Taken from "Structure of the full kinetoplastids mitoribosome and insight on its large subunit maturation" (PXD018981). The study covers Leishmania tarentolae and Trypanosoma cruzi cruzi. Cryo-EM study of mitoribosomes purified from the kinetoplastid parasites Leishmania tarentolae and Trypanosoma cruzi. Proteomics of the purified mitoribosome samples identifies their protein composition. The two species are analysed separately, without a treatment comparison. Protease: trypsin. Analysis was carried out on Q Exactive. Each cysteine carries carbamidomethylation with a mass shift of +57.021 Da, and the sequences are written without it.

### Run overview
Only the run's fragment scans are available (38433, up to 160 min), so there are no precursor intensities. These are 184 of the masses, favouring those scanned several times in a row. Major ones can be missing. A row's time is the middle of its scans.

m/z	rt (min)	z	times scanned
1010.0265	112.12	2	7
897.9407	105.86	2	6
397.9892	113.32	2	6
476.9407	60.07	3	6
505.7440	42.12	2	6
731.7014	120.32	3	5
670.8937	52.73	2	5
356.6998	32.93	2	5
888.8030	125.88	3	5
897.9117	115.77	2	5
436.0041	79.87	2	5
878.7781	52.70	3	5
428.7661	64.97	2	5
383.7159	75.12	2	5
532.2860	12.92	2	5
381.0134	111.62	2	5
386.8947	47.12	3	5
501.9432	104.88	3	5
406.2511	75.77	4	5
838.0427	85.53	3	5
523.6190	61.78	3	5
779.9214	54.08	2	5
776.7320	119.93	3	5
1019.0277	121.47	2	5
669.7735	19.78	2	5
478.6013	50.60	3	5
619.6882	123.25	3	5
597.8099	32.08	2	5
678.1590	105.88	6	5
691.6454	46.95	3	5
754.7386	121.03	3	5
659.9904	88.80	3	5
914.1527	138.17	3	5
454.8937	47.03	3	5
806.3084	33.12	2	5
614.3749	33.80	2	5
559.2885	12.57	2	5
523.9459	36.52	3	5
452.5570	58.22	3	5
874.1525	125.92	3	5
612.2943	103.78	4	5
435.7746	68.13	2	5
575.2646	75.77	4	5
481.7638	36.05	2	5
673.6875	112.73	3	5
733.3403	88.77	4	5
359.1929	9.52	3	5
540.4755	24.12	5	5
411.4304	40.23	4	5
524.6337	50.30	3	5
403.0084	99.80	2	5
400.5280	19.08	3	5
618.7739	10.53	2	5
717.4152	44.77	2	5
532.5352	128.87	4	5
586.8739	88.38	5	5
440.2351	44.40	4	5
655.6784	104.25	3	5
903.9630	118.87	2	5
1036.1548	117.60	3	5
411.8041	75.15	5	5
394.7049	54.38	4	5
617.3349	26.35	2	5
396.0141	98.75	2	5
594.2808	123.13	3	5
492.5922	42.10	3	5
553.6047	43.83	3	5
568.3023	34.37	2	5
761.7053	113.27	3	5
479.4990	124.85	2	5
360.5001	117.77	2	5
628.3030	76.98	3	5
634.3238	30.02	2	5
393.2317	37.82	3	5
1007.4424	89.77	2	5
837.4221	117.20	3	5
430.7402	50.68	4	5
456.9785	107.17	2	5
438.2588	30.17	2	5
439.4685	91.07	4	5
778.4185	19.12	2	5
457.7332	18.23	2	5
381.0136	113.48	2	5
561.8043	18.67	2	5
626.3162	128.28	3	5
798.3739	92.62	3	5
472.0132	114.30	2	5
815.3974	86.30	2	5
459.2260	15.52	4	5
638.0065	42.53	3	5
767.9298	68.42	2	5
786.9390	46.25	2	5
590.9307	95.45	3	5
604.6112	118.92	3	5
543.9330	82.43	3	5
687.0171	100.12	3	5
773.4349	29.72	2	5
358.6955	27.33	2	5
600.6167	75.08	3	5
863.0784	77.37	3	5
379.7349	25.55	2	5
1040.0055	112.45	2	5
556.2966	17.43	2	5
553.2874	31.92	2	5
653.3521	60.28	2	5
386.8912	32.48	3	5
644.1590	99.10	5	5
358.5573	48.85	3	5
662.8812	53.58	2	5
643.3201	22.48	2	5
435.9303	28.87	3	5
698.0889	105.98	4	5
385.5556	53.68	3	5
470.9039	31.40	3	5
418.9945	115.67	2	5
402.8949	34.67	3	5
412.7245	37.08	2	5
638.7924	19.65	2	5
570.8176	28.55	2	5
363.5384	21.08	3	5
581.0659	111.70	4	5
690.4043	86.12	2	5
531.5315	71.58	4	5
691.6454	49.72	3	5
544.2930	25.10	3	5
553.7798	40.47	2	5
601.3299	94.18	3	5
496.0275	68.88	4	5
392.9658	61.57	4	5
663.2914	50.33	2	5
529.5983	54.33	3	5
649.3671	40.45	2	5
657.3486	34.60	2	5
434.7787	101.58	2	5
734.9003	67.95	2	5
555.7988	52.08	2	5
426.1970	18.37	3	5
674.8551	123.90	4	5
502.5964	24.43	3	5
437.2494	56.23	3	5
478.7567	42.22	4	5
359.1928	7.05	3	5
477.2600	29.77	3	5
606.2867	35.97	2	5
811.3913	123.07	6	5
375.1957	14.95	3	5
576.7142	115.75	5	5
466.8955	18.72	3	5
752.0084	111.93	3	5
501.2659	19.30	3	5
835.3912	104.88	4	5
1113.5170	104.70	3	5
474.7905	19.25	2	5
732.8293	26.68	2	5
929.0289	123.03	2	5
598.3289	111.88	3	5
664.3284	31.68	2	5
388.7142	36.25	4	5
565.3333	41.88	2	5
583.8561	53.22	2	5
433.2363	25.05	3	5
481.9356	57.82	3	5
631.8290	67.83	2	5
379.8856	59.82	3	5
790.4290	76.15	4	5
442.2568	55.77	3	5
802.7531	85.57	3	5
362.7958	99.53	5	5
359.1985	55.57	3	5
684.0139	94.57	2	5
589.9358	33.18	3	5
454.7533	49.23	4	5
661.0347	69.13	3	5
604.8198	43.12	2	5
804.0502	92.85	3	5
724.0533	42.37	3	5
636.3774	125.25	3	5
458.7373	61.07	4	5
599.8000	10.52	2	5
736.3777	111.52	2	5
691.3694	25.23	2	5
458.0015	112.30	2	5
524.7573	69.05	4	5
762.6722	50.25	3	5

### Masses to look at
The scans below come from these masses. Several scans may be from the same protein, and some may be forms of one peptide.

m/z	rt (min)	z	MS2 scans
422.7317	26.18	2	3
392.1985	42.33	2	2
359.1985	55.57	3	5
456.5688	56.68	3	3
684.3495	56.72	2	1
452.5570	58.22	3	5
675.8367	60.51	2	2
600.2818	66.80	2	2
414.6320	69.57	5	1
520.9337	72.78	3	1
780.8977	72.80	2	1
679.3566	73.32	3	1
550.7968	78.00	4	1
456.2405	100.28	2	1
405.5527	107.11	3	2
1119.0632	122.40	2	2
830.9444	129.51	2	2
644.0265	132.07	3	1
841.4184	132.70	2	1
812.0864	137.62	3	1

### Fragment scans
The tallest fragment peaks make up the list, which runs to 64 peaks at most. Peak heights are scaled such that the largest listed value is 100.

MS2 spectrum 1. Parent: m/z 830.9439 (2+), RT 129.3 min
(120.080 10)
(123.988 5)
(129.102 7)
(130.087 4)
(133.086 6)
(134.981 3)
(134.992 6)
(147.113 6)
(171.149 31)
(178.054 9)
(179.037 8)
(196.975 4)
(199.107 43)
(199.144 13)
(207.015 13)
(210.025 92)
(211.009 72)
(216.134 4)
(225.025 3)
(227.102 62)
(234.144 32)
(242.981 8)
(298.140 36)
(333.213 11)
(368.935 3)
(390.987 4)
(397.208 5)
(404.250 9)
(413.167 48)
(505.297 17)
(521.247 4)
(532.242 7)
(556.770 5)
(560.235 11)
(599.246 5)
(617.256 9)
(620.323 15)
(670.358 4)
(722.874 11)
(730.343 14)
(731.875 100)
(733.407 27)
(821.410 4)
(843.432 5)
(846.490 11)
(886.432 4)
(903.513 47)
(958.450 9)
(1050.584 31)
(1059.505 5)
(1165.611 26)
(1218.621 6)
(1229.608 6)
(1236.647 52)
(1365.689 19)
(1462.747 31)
Interpretation: VVPEADFGILDTAVSK
Reliability: 0.99
Assigned peaks: {"120.080": "imm F", "129.102": "y1-H2O", "130.087": "y1-NH3", "147.113": "y1", "171.149": "a2", "199.107": "internal-PE-CO", "199.144": "b2", "216.134": "y2-H2O", "227.102": "internal-PE", "234.144": "y2", "298.140": "internal-PEA", "333.213": "y3", "397.208": "internal-VPEA", "404.250": "y4", "413.167": "internal-PEAD", "505.297": "y5", "560.235": "internal-PEADF", "617.256": "internal-PEADFG", "620.323": "y6", "722.874": "y14-H2O 2+", "731.875": "y14 2+", "733.407": "y7", "846.490": "y8", "903.513": "y9", "1050.584": "y10", "1165.611": "y11", "1236.647": "y12", "1365.689": "y13", "1462.747": "y14"}

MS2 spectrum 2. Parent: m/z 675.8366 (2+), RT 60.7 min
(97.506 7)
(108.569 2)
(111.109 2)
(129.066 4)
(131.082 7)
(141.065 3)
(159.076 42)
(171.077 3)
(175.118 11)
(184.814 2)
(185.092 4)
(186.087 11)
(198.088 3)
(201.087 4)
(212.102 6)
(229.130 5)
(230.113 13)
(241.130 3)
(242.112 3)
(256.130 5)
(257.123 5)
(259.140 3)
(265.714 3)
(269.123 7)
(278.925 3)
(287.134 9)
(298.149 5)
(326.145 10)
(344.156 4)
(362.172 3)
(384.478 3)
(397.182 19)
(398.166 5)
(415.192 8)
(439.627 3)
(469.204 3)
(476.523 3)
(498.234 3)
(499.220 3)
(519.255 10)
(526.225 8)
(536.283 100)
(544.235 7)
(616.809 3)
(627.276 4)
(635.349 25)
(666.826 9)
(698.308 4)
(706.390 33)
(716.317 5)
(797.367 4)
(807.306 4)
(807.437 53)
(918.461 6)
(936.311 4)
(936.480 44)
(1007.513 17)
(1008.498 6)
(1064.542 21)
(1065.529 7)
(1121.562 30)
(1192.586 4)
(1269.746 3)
Interpretation: GTAGNDQGRRYR
Reliability: 0.90
Assigned peaks: {"131.082": "a2", "141.065": "b2-H2O", "159.076": "b2", "175.118": "y1", "212.102": "b3-H2O", "230.113": "b3", "259.140": "a4", "269.123": "b4-H2O", "287.134": "b4", "344.156": "internal-TAGN", "498.234": "b10-H2O 2+", "666.826": "precursor-H2O 2+", "1064.542": "y8", "1121.562": "y9", "1192.586": "y10"}

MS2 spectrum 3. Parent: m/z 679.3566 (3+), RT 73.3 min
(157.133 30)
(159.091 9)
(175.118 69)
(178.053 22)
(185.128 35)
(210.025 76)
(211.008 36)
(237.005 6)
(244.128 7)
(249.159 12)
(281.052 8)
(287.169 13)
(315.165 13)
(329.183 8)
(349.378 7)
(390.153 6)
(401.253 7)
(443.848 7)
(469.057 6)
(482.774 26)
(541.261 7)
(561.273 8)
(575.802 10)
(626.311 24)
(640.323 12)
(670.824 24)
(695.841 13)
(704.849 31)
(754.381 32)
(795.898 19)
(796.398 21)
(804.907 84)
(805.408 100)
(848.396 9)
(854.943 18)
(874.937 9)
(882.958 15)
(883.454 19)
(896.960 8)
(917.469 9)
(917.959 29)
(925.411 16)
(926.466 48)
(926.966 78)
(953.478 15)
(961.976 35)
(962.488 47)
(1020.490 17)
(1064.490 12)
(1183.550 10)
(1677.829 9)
Interpretation: IASGVTVEEADVQSRYRR
Reliability: 0.99
Assigned peaks: {"157.133": "a2", "175.118": "y1", "185.128": "b2", "244.128": "internal-SGV", "315.165": "internal-VQS", "329.183": "b4", "482.774": "y7 2+", "575.802": "y9 2+", "640.323": "y10 2+", "695.841": "y11-H2O 2+", "704.849": "y11 2+", "754.381": "y12 2+", "795.898": "y13-H2O 2+", "796.398": "y13-NH3 2+", "804.907": "y13 2+", "805.408": "y13 2+ 13C", "882.958": "y15 2+", "883.454": "y15 2+ 13C", "917.469": "y16-H2O 2+", "917.959": "y16-NH3 2+", "926.466": "y16 2+", "926.966": "y16 2+ 13C", "953.478": "y17-NH3 2+", "961.976": "y17 2+"}

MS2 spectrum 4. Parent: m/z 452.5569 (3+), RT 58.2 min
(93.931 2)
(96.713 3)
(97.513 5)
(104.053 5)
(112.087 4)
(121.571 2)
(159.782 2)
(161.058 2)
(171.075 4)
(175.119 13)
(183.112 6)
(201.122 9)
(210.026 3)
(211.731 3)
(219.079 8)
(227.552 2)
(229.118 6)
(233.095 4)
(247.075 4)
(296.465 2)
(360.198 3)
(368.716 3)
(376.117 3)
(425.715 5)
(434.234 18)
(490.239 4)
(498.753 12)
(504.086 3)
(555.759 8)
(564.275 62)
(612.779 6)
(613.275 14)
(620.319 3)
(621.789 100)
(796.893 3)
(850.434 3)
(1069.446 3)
Interpretation: LDMEMNKYRR
Reliability: 0.50
Not ruled out: IDMEMNKYRR [0.50]
Assigned peaks for the first candidate: {"104.053": "imm M", "112.087": "imm R-NH3", "175.119": "y1", "201.122": "a2", "219.079": "internal-DM-CO", "229.118": "b2", "247.075": "internal-DM", "360.198": "y5-NH3 2+", "368.716": "y5 2+", "376.117": "internal-DME", "434.234": "y6 2+", "490.239": "y7-NH3 2+", "498.753": "y7 2+", "555.759": "y8-NH3 2+", "564.275": "y8 2+", "612.779": "y9-H2O 2+", "613.275": "y9-NH3 2+", "621.789": "y9 2+", "850.434": "y6-NH3"}

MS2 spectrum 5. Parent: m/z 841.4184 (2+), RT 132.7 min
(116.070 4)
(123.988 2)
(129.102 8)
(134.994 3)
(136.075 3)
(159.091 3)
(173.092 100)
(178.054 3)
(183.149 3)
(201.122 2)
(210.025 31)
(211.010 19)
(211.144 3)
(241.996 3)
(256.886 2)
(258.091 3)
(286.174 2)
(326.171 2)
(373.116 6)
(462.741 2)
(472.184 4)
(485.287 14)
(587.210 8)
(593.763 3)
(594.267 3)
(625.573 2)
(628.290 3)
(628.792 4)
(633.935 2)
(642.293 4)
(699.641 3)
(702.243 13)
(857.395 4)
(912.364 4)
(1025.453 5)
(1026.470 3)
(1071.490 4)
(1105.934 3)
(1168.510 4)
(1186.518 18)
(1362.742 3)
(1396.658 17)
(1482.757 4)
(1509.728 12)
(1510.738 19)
Interpretation: KLGWPCDVDDPLIPG
Reliability: 0.99
Assigned peaks: {"159.091": "imm W", "173.092": "y2", "183.149": "internal-PL-CO", "211.144": "internal-PL", "258.091": "internal-PC", "286.174": "y3", "326.171": "internal-DPL", "373.116": "internal-PCD", "472.184": "internal-PCDV", "485.287": "b4", "587.210": "internal-PCDVD", "593.763": "b10 2+", "594.267": "b10 2+ 13C", "642.293": "b11 2+", "702.243": "internal-PCDVDD", "857.395": "b7", "1071.490": "b9", "1168.510": "b10-H2O", "1186.518": "b10", "1396.658": "b12", "1509.728": "b13", "1510.738": "b13 13C"}

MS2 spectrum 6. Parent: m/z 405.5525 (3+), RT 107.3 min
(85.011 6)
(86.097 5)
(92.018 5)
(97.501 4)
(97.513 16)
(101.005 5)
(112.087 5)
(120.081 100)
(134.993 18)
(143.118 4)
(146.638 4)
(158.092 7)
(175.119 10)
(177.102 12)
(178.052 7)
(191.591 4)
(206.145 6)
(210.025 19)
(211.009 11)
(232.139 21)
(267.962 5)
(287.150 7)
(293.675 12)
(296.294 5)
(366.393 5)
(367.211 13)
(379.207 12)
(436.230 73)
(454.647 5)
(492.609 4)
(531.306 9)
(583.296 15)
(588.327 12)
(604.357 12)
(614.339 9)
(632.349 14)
Interpretation: FRGLGTFGFGR
Reliability: 0.99
Assigned peaks: {"86.097": "imm L/I", "112.087": "imm R-NH3", "120.081": "imm F", "158.092": "y1-NH3", "175.119": "y1", "232.139": "y2", "287.150": "b2-NH3", "379.207": "y3", "436.230": "y4", "531.306": "b5", "583.296": "y5", "604.357": "a6", "614.339": "b6-H2O", "632.349": "b6"}

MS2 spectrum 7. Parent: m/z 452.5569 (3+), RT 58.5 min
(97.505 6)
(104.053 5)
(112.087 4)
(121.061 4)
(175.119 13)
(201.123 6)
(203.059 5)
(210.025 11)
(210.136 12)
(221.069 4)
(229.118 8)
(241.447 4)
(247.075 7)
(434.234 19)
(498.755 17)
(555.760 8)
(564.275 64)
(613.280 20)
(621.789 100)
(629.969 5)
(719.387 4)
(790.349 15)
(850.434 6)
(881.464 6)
Interpretation: LDMEMNKYRR
Reliability: 0.50
Not ruled out: IDMEMNKYRR [0.50]
Assigned peaks for the first candidate: {"104.053": "imm M", "112.087": "imm R-NH3", "175.119": "y1", "201.123": "a2", "229.118": "b2", "247.075": "internal-DM", "434.234": "y6 2+", "498.755": "y7 2+", "555.760": "y8-NH3 2+", "564.275": "y8 2+", "613.280": "y9-NH3 2+", "621.789": "y9 2+", "719.387": "y5-NH3", "850.434": "y6-NH3"}

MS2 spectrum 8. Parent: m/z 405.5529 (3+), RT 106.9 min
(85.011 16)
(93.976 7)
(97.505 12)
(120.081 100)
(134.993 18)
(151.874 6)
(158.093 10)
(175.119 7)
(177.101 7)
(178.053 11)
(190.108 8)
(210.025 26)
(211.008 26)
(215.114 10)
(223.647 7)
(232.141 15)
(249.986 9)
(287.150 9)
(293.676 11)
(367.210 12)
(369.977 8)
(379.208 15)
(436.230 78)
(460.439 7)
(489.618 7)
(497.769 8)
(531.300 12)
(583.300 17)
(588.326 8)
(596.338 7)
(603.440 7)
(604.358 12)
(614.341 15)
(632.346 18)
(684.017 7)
Same precursor as scan 6 and at about the same time. The peaks in common include that scan's b5, b6, y1, y2, y3, y4 and y5.
Interpretation: FRGLGTFGFGR
Reliability: 0.99
Assigned peaks: {"120.081": "imm F", "158.093": "y1-NH3", "175.119": "y1", "190.108": "y3 2+", "215.114": "y2-NH3", "232.141": "y2", "287.150": "b2-NH3", "379.208": "y3", "436.230": "y4", "531.300": "b5", "583.300": "y5", "604.358": "a6", "614.341": "b6-H2O", "632.346": "b6"}

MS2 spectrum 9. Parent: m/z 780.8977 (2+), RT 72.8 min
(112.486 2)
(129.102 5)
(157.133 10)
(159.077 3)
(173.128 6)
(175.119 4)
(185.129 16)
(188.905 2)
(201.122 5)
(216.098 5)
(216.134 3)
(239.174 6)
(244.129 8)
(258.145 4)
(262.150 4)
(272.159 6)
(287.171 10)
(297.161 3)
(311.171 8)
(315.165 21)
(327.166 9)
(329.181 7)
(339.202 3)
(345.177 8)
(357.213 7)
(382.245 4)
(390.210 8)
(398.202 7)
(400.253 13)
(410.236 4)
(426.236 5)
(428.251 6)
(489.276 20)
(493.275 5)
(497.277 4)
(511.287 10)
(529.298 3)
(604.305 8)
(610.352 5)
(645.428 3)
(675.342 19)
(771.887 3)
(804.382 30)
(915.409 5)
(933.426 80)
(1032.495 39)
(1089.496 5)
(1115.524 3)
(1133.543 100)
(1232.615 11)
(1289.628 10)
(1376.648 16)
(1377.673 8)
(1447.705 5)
Compared with scan 3, the neutral mass is about 475.27 Da lighter. Recurring here: that scan's b2, b4 and y1.
Interpretation: IASGVTVEEADVQSR
Reliability: 0.99
Assigned peaks: {"157.133": "a2", "159.077": "internal-AS", "173.128": "internal-VT-CO", "175.119": "y1", "185.129": "b2", "201.122": "internal-VT", "216.098": "internal-QS", "244.129": "internal-SGV", "258.145": "internal-GVT", "262.150": "y2", "272.159": "b3", "311.171": "b4-H2O", "315.165": "internal-VQS", "329.181": "b4", "345.177": "internal-SGVT", "357.213": "internal-GVTV", "390.210": "y3", "400.253": "a5", "410.236": "b5-H2O", "428.251": "b5", "489.276": "y4", "511.287": "b6-H2O", "529.298": "b6", "604.305": "y5", "610.352": "b7-H2O", "675.342": "y6", "771.887": "precursor-H2O 2+", "804.382": "y7", "915.409": "y8-H2O", "933.426": "y8", "1032.495": "y9", "1115.524": "y10-H2O", "1133.543": "y10", "1232.615": "y11", "1289.628": "y12", "1376.648": "y13", "1447.705": "y14"}

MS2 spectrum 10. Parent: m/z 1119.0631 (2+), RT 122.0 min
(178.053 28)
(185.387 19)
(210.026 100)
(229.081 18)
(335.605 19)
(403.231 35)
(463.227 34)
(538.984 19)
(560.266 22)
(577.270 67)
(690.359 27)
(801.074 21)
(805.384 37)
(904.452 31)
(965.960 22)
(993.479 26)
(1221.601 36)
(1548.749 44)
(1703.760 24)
Interpretation: unidentified

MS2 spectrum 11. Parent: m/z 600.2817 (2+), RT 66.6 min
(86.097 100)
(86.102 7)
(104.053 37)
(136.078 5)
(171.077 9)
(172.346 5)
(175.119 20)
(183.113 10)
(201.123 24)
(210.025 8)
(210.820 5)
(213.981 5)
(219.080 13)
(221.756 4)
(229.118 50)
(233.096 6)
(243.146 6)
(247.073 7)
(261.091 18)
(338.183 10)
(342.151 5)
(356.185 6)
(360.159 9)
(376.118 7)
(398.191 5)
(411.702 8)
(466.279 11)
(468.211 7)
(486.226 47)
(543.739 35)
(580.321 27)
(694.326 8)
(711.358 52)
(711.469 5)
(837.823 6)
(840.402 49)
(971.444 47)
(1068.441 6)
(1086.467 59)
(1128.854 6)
Interpretation: LDMEMNKYR
Reliability: 0.50
Not ruled out: IDMEMNKYR [0.50]
Assigned peaks for the first candidate: {"86.097": "imm L/I", "104.053": "imm M", "136.078": "imm Y", "175.119": "y1", "201.123": "a2", "219.080": "internal-DM-CO", "229.118": "b2", "233.096": "internal-ME-CO", "243.146": "internal-NK", "247.073": "internal-DM", "261.091": "internal-ME", "338.183": "y2", "342.151": "b3-H2O", "356.185": "y5 2+", "360.159": "b3", "376.118": "internal-DME", "411.702": "y6-H2O 2+", "466.279": "y3", "486.226": "y7 2+", "543.739": "y8 2+", "580.321": "y4", "711.358": "y5", "840.402": "y6", "971.444": "y7", "1086.467": "y8"}

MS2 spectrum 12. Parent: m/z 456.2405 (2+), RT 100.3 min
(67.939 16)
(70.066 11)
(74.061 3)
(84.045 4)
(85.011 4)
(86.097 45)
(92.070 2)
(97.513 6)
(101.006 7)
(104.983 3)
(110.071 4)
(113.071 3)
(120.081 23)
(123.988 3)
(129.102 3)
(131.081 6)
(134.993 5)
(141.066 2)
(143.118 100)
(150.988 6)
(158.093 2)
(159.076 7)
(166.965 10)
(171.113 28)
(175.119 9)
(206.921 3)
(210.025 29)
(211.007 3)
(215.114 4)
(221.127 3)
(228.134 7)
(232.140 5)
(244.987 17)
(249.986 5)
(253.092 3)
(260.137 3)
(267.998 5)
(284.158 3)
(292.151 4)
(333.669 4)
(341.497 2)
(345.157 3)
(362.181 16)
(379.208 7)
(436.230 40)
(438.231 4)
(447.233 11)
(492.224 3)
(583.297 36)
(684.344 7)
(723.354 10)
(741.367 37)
Relative to scan 6, the neutral mass is about 303.17 Da lighter. The peaks in common include that scan's y1, y2, y3, y4 and y5. Moved by the same mass: scan 6's b5 to 228.134 (b3 here).
Interpretation: GLGTFGFGR
Reliability: 0.99
Assigned peaks: {"74.061": "imm T", "86.097": "imm L/I", "120.081": "imm F", "131.081": "internal-GT-CO", "141.066": "internal-GT-H2O", "143.118": "a2", "158.093": "y1-NH3", "159.076": "internal-GT", "171.113": "b2", "175.119": "y1", "215.114": "y2-NH3", "228.134": "b3", "232.140": "y2", "292.151": "y5 2+", "333.669": "y6-H2O 2+", "362.181": "y3-NH3", "379.208": "y3", "436.230": "y4", "447.233": "precursor-H2O 2+", "583.297": "y5", "684.344": "y6", "723.354": "y7-H2O", "741.367": "y7"}

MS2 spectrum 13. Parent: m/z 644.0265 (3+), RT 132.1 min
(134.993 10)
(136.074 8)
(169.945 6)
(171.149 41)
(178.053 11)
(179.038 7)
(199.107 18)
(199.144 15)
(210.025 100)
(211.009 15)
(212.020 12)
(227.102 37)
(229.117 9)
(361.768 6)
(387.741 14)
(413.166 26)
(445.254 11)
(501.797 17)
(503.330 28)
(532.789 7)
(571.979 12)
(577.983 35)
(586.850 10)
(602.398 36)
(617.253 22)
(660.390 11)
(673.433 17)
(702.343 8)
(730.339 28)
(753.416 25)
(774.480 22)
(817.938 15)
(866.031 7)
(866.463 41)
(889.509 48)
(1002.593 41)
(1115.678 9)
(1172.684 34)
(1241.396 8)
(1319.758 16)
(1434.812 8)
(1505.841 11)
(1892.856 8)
Relative to scan 1, this peptide measures about 269.18 Da heavier. The peaks in common include scan 1's b2. Shifted by that mass: scan 1's y2 to 503.330 (y4 here), y3 to 602.398 (y5 here), y4 to 673.433 (y6 here), y5 to 774.480 (y7 here), y6 to 889.509 (y8 here).
Interpretation: VVPEADFGILDTAVSKIR
Reliability: 0.99
Assigned peaks: {"171.149": "a2", "199.107": "internal-PE-CO", "199.144": "b2", "227.102": "internal-PE", "229.117": "internal-LD", "387.741": "y7 2+", "413.166": "internal-PEAD", "445.254": "y8 2+", "501.797": "y9 2+", "503.330": "y4", "586.850": "y11 2+", "602.398": "y5", "617.253": "internal-PEADFG", "660.390": "y12 2+", "673.433": "y6", "753.416": "y14 2+", "774.480": "y7", "817.938": "y15 2+", "866.463": "y16 2+", "889.509": "y8", "1002.593": "y9", "1115.678": "y10", "1172.684": "y11", "1319.758": "y12", "1434.812": "y13", "1505.841": "y14"}

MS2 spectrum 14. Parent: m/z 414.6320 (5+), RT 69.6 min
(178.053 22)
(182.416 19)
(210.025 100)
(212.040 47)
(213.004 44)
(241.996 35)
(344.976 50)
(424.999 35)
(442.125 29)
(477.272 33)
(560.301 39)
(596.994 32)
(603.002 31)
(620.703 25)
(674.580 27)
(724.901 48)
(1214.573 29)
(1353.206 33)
Interpretation: no confident match

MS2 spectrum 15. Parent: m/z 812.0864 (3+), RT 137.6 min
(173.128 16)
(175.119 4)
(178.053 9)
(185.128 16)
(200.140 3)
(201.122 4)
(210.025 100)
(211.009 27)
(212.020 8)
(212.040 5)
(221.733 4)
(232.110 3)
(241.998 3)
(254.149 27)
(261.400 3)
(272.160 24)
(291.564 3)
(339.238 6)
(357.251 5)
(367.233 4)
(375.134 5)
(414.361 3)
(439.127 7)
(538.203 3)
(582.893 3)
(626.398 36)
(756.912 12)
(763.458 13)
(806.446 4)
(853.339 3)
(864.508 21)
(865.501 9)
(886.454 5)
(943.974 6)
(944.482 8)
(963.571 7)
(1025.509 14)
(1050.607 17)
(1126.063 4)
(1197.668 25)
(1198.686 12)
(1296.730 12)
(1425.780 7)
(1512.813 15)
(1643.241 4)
Interpretation: LASIYDCVSEVFSVTHPLQLR
Reliability: 0.99
Assigned peaks: {"173.128": "internal-SI-CO", "175.119": "y1", "185.128": "b2", "201.122": "internal-SI", "254.149": "b3-H2O", "272.160": "b3", "367.233": "b4-H2O", "375.134": "internal-DCV", "439.127": "internal-YDC", "626.398": "y5", "756.912": "y13 2+", "763.458": "y6", "806.446": "y14 2+", "864.508": "y7", "886.454": "y15 2+", "943.974": "y16 2+", "944.482": "y16 2+ 13C", "963.571": "y8", "1025.509": "y17 2+", "1050.607": "y9", "1197.668": "y10", "1296.730": "y11", "1425.780": "y12", "1512.813": "y13"}

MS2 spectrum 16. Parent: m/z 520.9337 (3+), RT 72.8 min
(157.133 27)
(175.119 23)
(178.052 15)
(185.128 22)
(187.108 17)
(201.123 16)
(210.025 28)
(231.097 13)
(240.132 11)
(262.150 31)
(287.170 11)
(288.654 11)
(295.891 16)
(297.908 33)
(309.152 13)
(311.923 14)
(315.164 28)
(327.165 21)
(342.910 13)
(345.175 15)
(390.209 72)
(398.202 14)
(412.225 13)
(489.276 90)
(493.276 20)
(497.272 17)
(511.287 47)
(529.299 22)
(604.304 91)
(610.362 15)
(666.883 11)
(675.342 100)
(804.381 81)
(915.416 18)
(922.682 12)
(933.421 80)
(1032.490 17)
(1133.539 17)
The same neutral mass as scan 9, in a different charge state and at about the same time. Shared peaks include that scan's y3, y4, y5, y6, y7, y8, y9 and y10.
Interpretation: IASGVTVEEADVQSR
Reliability: 0.99
Assigned peaks: {"157.133": "a2", "175.119": "y1", "185.128": "b2", "201.123": "internal-VT", "262.150": "y2", "315.164": "internal-VQS", "345.175": "internal-SGVT", "390.209": "y3", "489.276": "y4", "511.287": "b6-H2O", "529.299": "b6", "604.304": "y5", "610.362": "b7-H2O", "675.342": "y6", "804.381": "y7", "915.416": "y8-H2O", "933.421": "y8", "1032.490": "y9", "1133.539": "y10"}

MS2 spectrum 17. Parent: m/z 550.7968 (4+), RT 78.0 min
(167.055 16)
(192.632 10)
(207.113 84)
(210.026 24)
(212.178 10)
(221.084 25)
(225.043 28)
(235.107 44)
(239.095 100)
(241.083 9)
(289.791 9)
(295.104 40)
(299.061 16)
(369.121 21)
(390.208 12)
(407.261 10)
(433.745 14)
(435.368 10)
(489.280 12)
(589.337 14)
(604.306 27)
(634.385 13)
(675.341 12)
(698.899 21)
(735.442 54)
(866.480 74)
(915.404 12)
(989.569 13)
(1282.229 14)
Against scan 9, this peptide measures about 639.38 Da heavier. Recurring here: scan 9's y3, y4, y5 and y6.
Interpretation: IVDRRIASGVTVEEADVQSR
Reliability: 0.90
Assigned peaks: {"390.208": "y3", "489.280": "y4", "604.306": "y5", "634.385": "b12 2+", "675.341": "y6", "698.899": "b13 2+", "915.404": "y8-H2O"}

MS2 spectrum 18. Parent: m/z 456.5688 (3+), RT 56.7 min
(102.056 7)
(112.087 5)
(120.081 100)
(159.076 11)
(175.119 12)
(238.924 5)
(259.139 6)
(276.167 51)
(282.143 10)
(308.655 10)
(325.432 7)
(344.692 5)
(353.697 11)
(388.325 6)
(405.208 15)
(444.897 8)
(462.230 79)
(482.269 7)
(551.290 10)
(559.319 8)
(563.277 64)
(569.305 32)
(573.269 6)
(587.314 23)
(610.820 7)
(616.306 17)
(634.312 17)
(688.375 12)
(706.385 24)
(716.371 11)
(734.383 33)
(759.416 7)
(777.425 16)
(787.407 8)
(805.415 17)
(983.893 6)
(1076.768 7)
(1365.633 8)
Interpretation: ELRTSFATGETR
Reliability: 0.99
Assigned peaks: {"102.056": "a1", "112.087": "imm R-NH3", "120.081": "imm F", "159.076": "internal-TG", "175.119": "y1", "259.139": "y2-NH3", "276.167": "y2", "282.143": "y5 2+", "308.655": "y6-H2O 2+", "405.208": "y3", "462.230": "y4", "482.269": "b4-H2O", "559.319": "a5", "563.277": "y5", "569.305": "b5-H2O", "587.314": "b5", "610.820": "y11-H2O 2+", "616.306": "y6-H2O", "634.312": "y6", "706.385": "a6", "716.371": "b6-H2O", "734.383": "b6", "777.425": "a7", "787.407": "b7-H2O", "805.415": "b7"}

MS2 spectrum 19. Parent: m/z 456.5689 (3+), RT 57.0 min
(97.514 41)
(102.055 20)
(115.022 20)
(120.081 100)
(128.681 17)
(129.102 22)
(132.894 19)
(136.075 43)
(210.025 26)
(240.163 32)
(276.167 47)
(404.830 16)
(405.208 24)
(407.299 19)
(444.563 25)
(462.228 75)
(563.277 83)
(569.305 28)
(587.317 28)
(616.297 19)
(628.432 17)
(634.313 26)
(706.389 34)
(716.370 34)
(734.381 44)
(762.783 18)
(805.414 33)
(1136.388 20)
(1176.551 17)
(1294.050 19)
The same precursor as scan 18 and at about the same time. The peaks in common include scan 18's b5, b6, b7, y2, y3, y4, y5 and y6.
Interpretation: ELRTSFATGETR
Reliability: 0.99
Assigned peaks: {"102.055": "a1", "120.081": "imm F", "276.167": "y2", "405.208": "y3", "462.228": "y4", "563.277": "y5", "569.305": "b5-H2O", "587.317": "b5", "616.297": "y6-H2O", "634.313": "y6", "706.389": "a6", "716.370": "b6-H2O", "734.381": "b6", "805.414": "b7", "1176.551": "b11-NH3"}

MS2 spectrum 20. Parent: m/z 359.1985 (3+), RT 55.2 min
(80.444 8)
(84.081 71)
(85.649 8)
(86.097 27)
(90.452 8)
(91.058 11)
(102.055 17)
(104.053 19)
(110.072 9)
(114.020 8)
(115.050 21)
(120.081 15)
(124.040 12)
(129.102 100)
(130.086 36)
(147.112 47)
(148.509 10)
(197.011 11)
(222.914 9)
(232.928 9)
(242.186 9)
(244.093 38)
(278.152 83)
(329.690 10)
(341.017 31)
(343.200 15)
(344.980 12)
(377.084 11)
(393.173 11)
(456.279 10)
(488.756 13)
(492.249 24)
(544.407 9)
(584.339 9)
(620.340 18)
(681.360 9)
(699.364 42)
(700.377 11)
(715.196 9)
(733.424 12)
Interpretation: VGGELKVDMK
Reliability: 0.99
Assigned peaks: {"84.081": "imm K-NH3", "86.097": "imm L/I", "102.055": "imm E", "104.053": "imm M", "115.050": "internal-GG", "129.102": "a2", "130.086": "y1-NH3", "147.112": "y1", "242.186": "internal-LK", "244.093": "internal-GGE", "278.152": "y2", "393.173": "y3", "456.279": "internal-LKVD", "488.756": "y9 2+", "492.249": "y4", "584.339": "b6", "620.340": "y5", "733.424": "y6"}

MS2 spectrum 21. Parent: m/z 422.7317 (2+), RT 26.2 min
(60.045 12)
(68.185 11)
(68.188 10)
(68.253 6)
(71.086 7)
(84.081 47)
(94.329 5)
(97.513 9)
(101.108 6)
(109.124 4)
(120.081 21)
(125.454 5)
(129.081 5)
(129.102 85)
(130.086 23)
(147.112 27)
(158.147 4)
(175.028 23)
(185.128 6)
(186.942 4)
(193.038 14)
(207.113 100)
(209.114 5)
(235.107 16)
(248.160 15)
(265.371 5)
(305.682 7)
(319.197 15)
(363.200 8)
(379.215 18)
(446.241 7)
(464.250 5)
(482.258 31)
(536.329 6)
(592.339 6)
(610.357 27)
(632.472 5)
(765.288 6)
Interpretation: SFKYATK
Reliability: 0.99
Assigned peaks: {"60.045": "a1", "84.081": "imm K-NH3", "101.108": "imm K", "120.081": "imm F", "129.102": "y1-H2O", "130.086": "y1-NH3", "147.112": "y1", "207.113": "a2", "235.107": "b2", "248.160": "y2", "305.682": "y5 2+", "319.197": "y3", "363.200": "b3", "379.215": "y6 2+", "464.250": "y4-H2O", "482.258": "y4", "592.339": "y5-H2O", "610.357": "y5"}

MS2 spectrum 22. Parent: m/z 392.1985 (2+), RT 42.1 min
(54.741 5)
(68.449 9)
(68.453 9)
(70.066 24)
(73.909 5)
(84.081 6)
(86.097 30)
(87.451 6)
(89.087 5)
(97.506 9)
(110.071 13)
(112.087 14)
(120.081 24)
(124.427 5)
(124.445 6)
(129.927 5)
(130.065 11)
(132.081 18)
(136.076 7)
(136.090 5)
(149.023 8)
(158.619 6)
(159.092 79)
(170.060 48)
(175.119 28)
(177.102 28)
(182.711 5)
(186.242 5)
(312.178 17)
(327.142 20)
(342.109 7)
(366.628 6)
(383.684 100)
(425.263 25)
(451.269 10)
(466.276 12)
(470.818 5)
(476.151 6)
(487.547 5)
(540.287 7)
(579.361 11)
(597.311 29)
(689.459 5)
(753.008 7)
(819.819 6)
Interpretation: not identified

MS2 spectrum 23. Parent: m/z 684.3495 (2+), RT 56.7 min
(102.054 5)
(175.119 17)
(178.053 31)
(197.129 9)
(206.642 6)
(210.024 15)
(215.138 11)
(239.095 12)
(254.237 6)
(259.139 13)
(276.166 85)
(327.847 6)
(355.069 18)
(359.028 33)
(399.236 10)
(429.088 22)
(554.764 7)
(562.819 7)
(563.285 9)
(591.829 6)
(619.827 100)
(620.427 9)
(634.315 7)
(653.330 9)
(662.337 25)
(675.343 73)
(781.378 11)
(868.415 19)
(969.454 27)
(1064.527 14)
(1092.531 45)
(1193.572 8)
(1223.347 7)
The same neutral mass as scan 18, in a different charge state and at about the same time. Recurring here: scan 18's y1, y2, y5 and y6.
Interpretation: ELRTSFATGETR
Reliability: 0.99
Assigned peaks: {"102.054": "a1", "175.119": "y1", "215.138": "a2", "259.139": "y2-NH3", "276.166": "y2", "399.236": "b3", "554.764": "y10-NH3 2+", "563.285": "y5", "619.827": "y11 2+", "634.315": "y6", "675.343": "precursor-H2O 2+", "781.378": "y7", "868.415": "y8", "969.454": "y9", "1092.531": "b10", "1193.572": "b11"}

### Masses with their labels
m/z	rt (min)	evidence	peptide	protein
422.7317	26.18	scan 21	SFKYATK	Uncharacterized protein (A0A640KCQ4)
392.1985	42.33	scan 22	unassigned	-
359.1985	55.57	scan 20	VGGELKVDMK	A-kinase anchor protein 7-like phosphoesterase domain-containing protein (A0A2V2VGK4)
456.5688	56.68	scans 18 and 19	ELRTSFATGETR	A-kinase anchor protein 7-like phosphoesterase domain-containing protein (A0A2V2VGK4)
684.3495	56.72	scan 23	ELRTSFATGETR	A-kinase anchor protein 7-like phosphoesterase domain-containing protein (A0A2V2VGK4)
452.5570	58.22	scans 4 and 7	LDMEMNKYRR (I or L uncertain)	Uncharacterized protein (A0A640KCQ4)
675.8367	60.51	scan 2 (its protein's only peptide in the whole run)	GTAGNDQGRRYR	Uncharacterized protein (A0A2V2VTT9) (rests on one peptide)
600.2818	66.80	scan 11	LDMEMNKYR (I or L uncertain)	Uncharacterized protein (A0A640KCQ4)
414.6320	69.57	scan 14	unassigned	-
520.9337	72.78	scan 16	IASGVTVEEADVQSR	A-kinase anchor protein 7-like phosphoesterase domain-containing protein (A0A2V2VGK4)
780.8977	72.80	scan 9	IASGVTVEEADVQSR	A-kinase anchor protein 7-like phosphoesterase domain-containing protein (A0A2V2VGK4)
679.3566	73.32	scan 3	IASGVTVEEADVQSRYRR	A-kinase anchor protein 7-like phosphoesterase domain-containing protein (A0A2V2VGK4)
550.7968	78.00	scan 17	IVDRRIASGVTVEEADVQSR	A-kinase anchor protein 7-like phosphoesterase domain-containing protein (A0A2V2VGK4)
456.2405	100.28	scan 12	GLGTFGFGR	A-kinase anchor protein 7-like phosphoesterase domain-containing protein (A0A2V2VGK4)
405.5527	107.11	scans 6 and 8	FRGLGTFGFGR	A-kinase anchor protein 7-like phosphoesterase domain-containing protein (A0A2V2VGK4)
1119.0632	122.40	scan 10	unassigned	-
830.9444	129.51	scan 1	VVPEADFGILDTAVSK	A-kinase anchor protein 7-like phosphoesterase domain-containing protein (A0A2V2VGK4)
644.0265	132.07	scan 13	VVPEADFGILDTAVSKIR	A-kinase anchor protein 7-like phosphoesterase domain-containing protein (A0A2V2VGK4)
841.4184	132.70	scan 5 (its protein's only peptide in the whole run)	KLGWPCDVDDPLIPG	Pseudouridylate synthase RPUSD4, mitochondrial (A0A2V2VEJ5) (rests on one peptide)
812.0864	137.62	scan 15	LASIYDCVSEVFSVTHPLQLR	A-kinase anchor protein 7-like phosphoesterase domain-containing protein (A0A2V2VGK4)

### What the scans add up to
- Scans 1, 3, 6, 8, 9, 12, 13, 15, 16, 17, 18, 19, 20 and 23: 10 peptides of A-kinase anchor protein 7-like phosphoesterase domain-containing protein (C3747_269g41, A0A2V2VGK4, Trypanosoma cruzi). These scans cover residues 24-58, 131-162, 168-185 and 188-197 of its 268 residues.
- Scans 4, 7, 11 and 21: 3 peptides of Uncharacterized protein (LtaPh_1612200, A0A640KCQ4, Leishmania tarentolae). These scans cover residues 59-65 and 466-475 of its 1813 residues.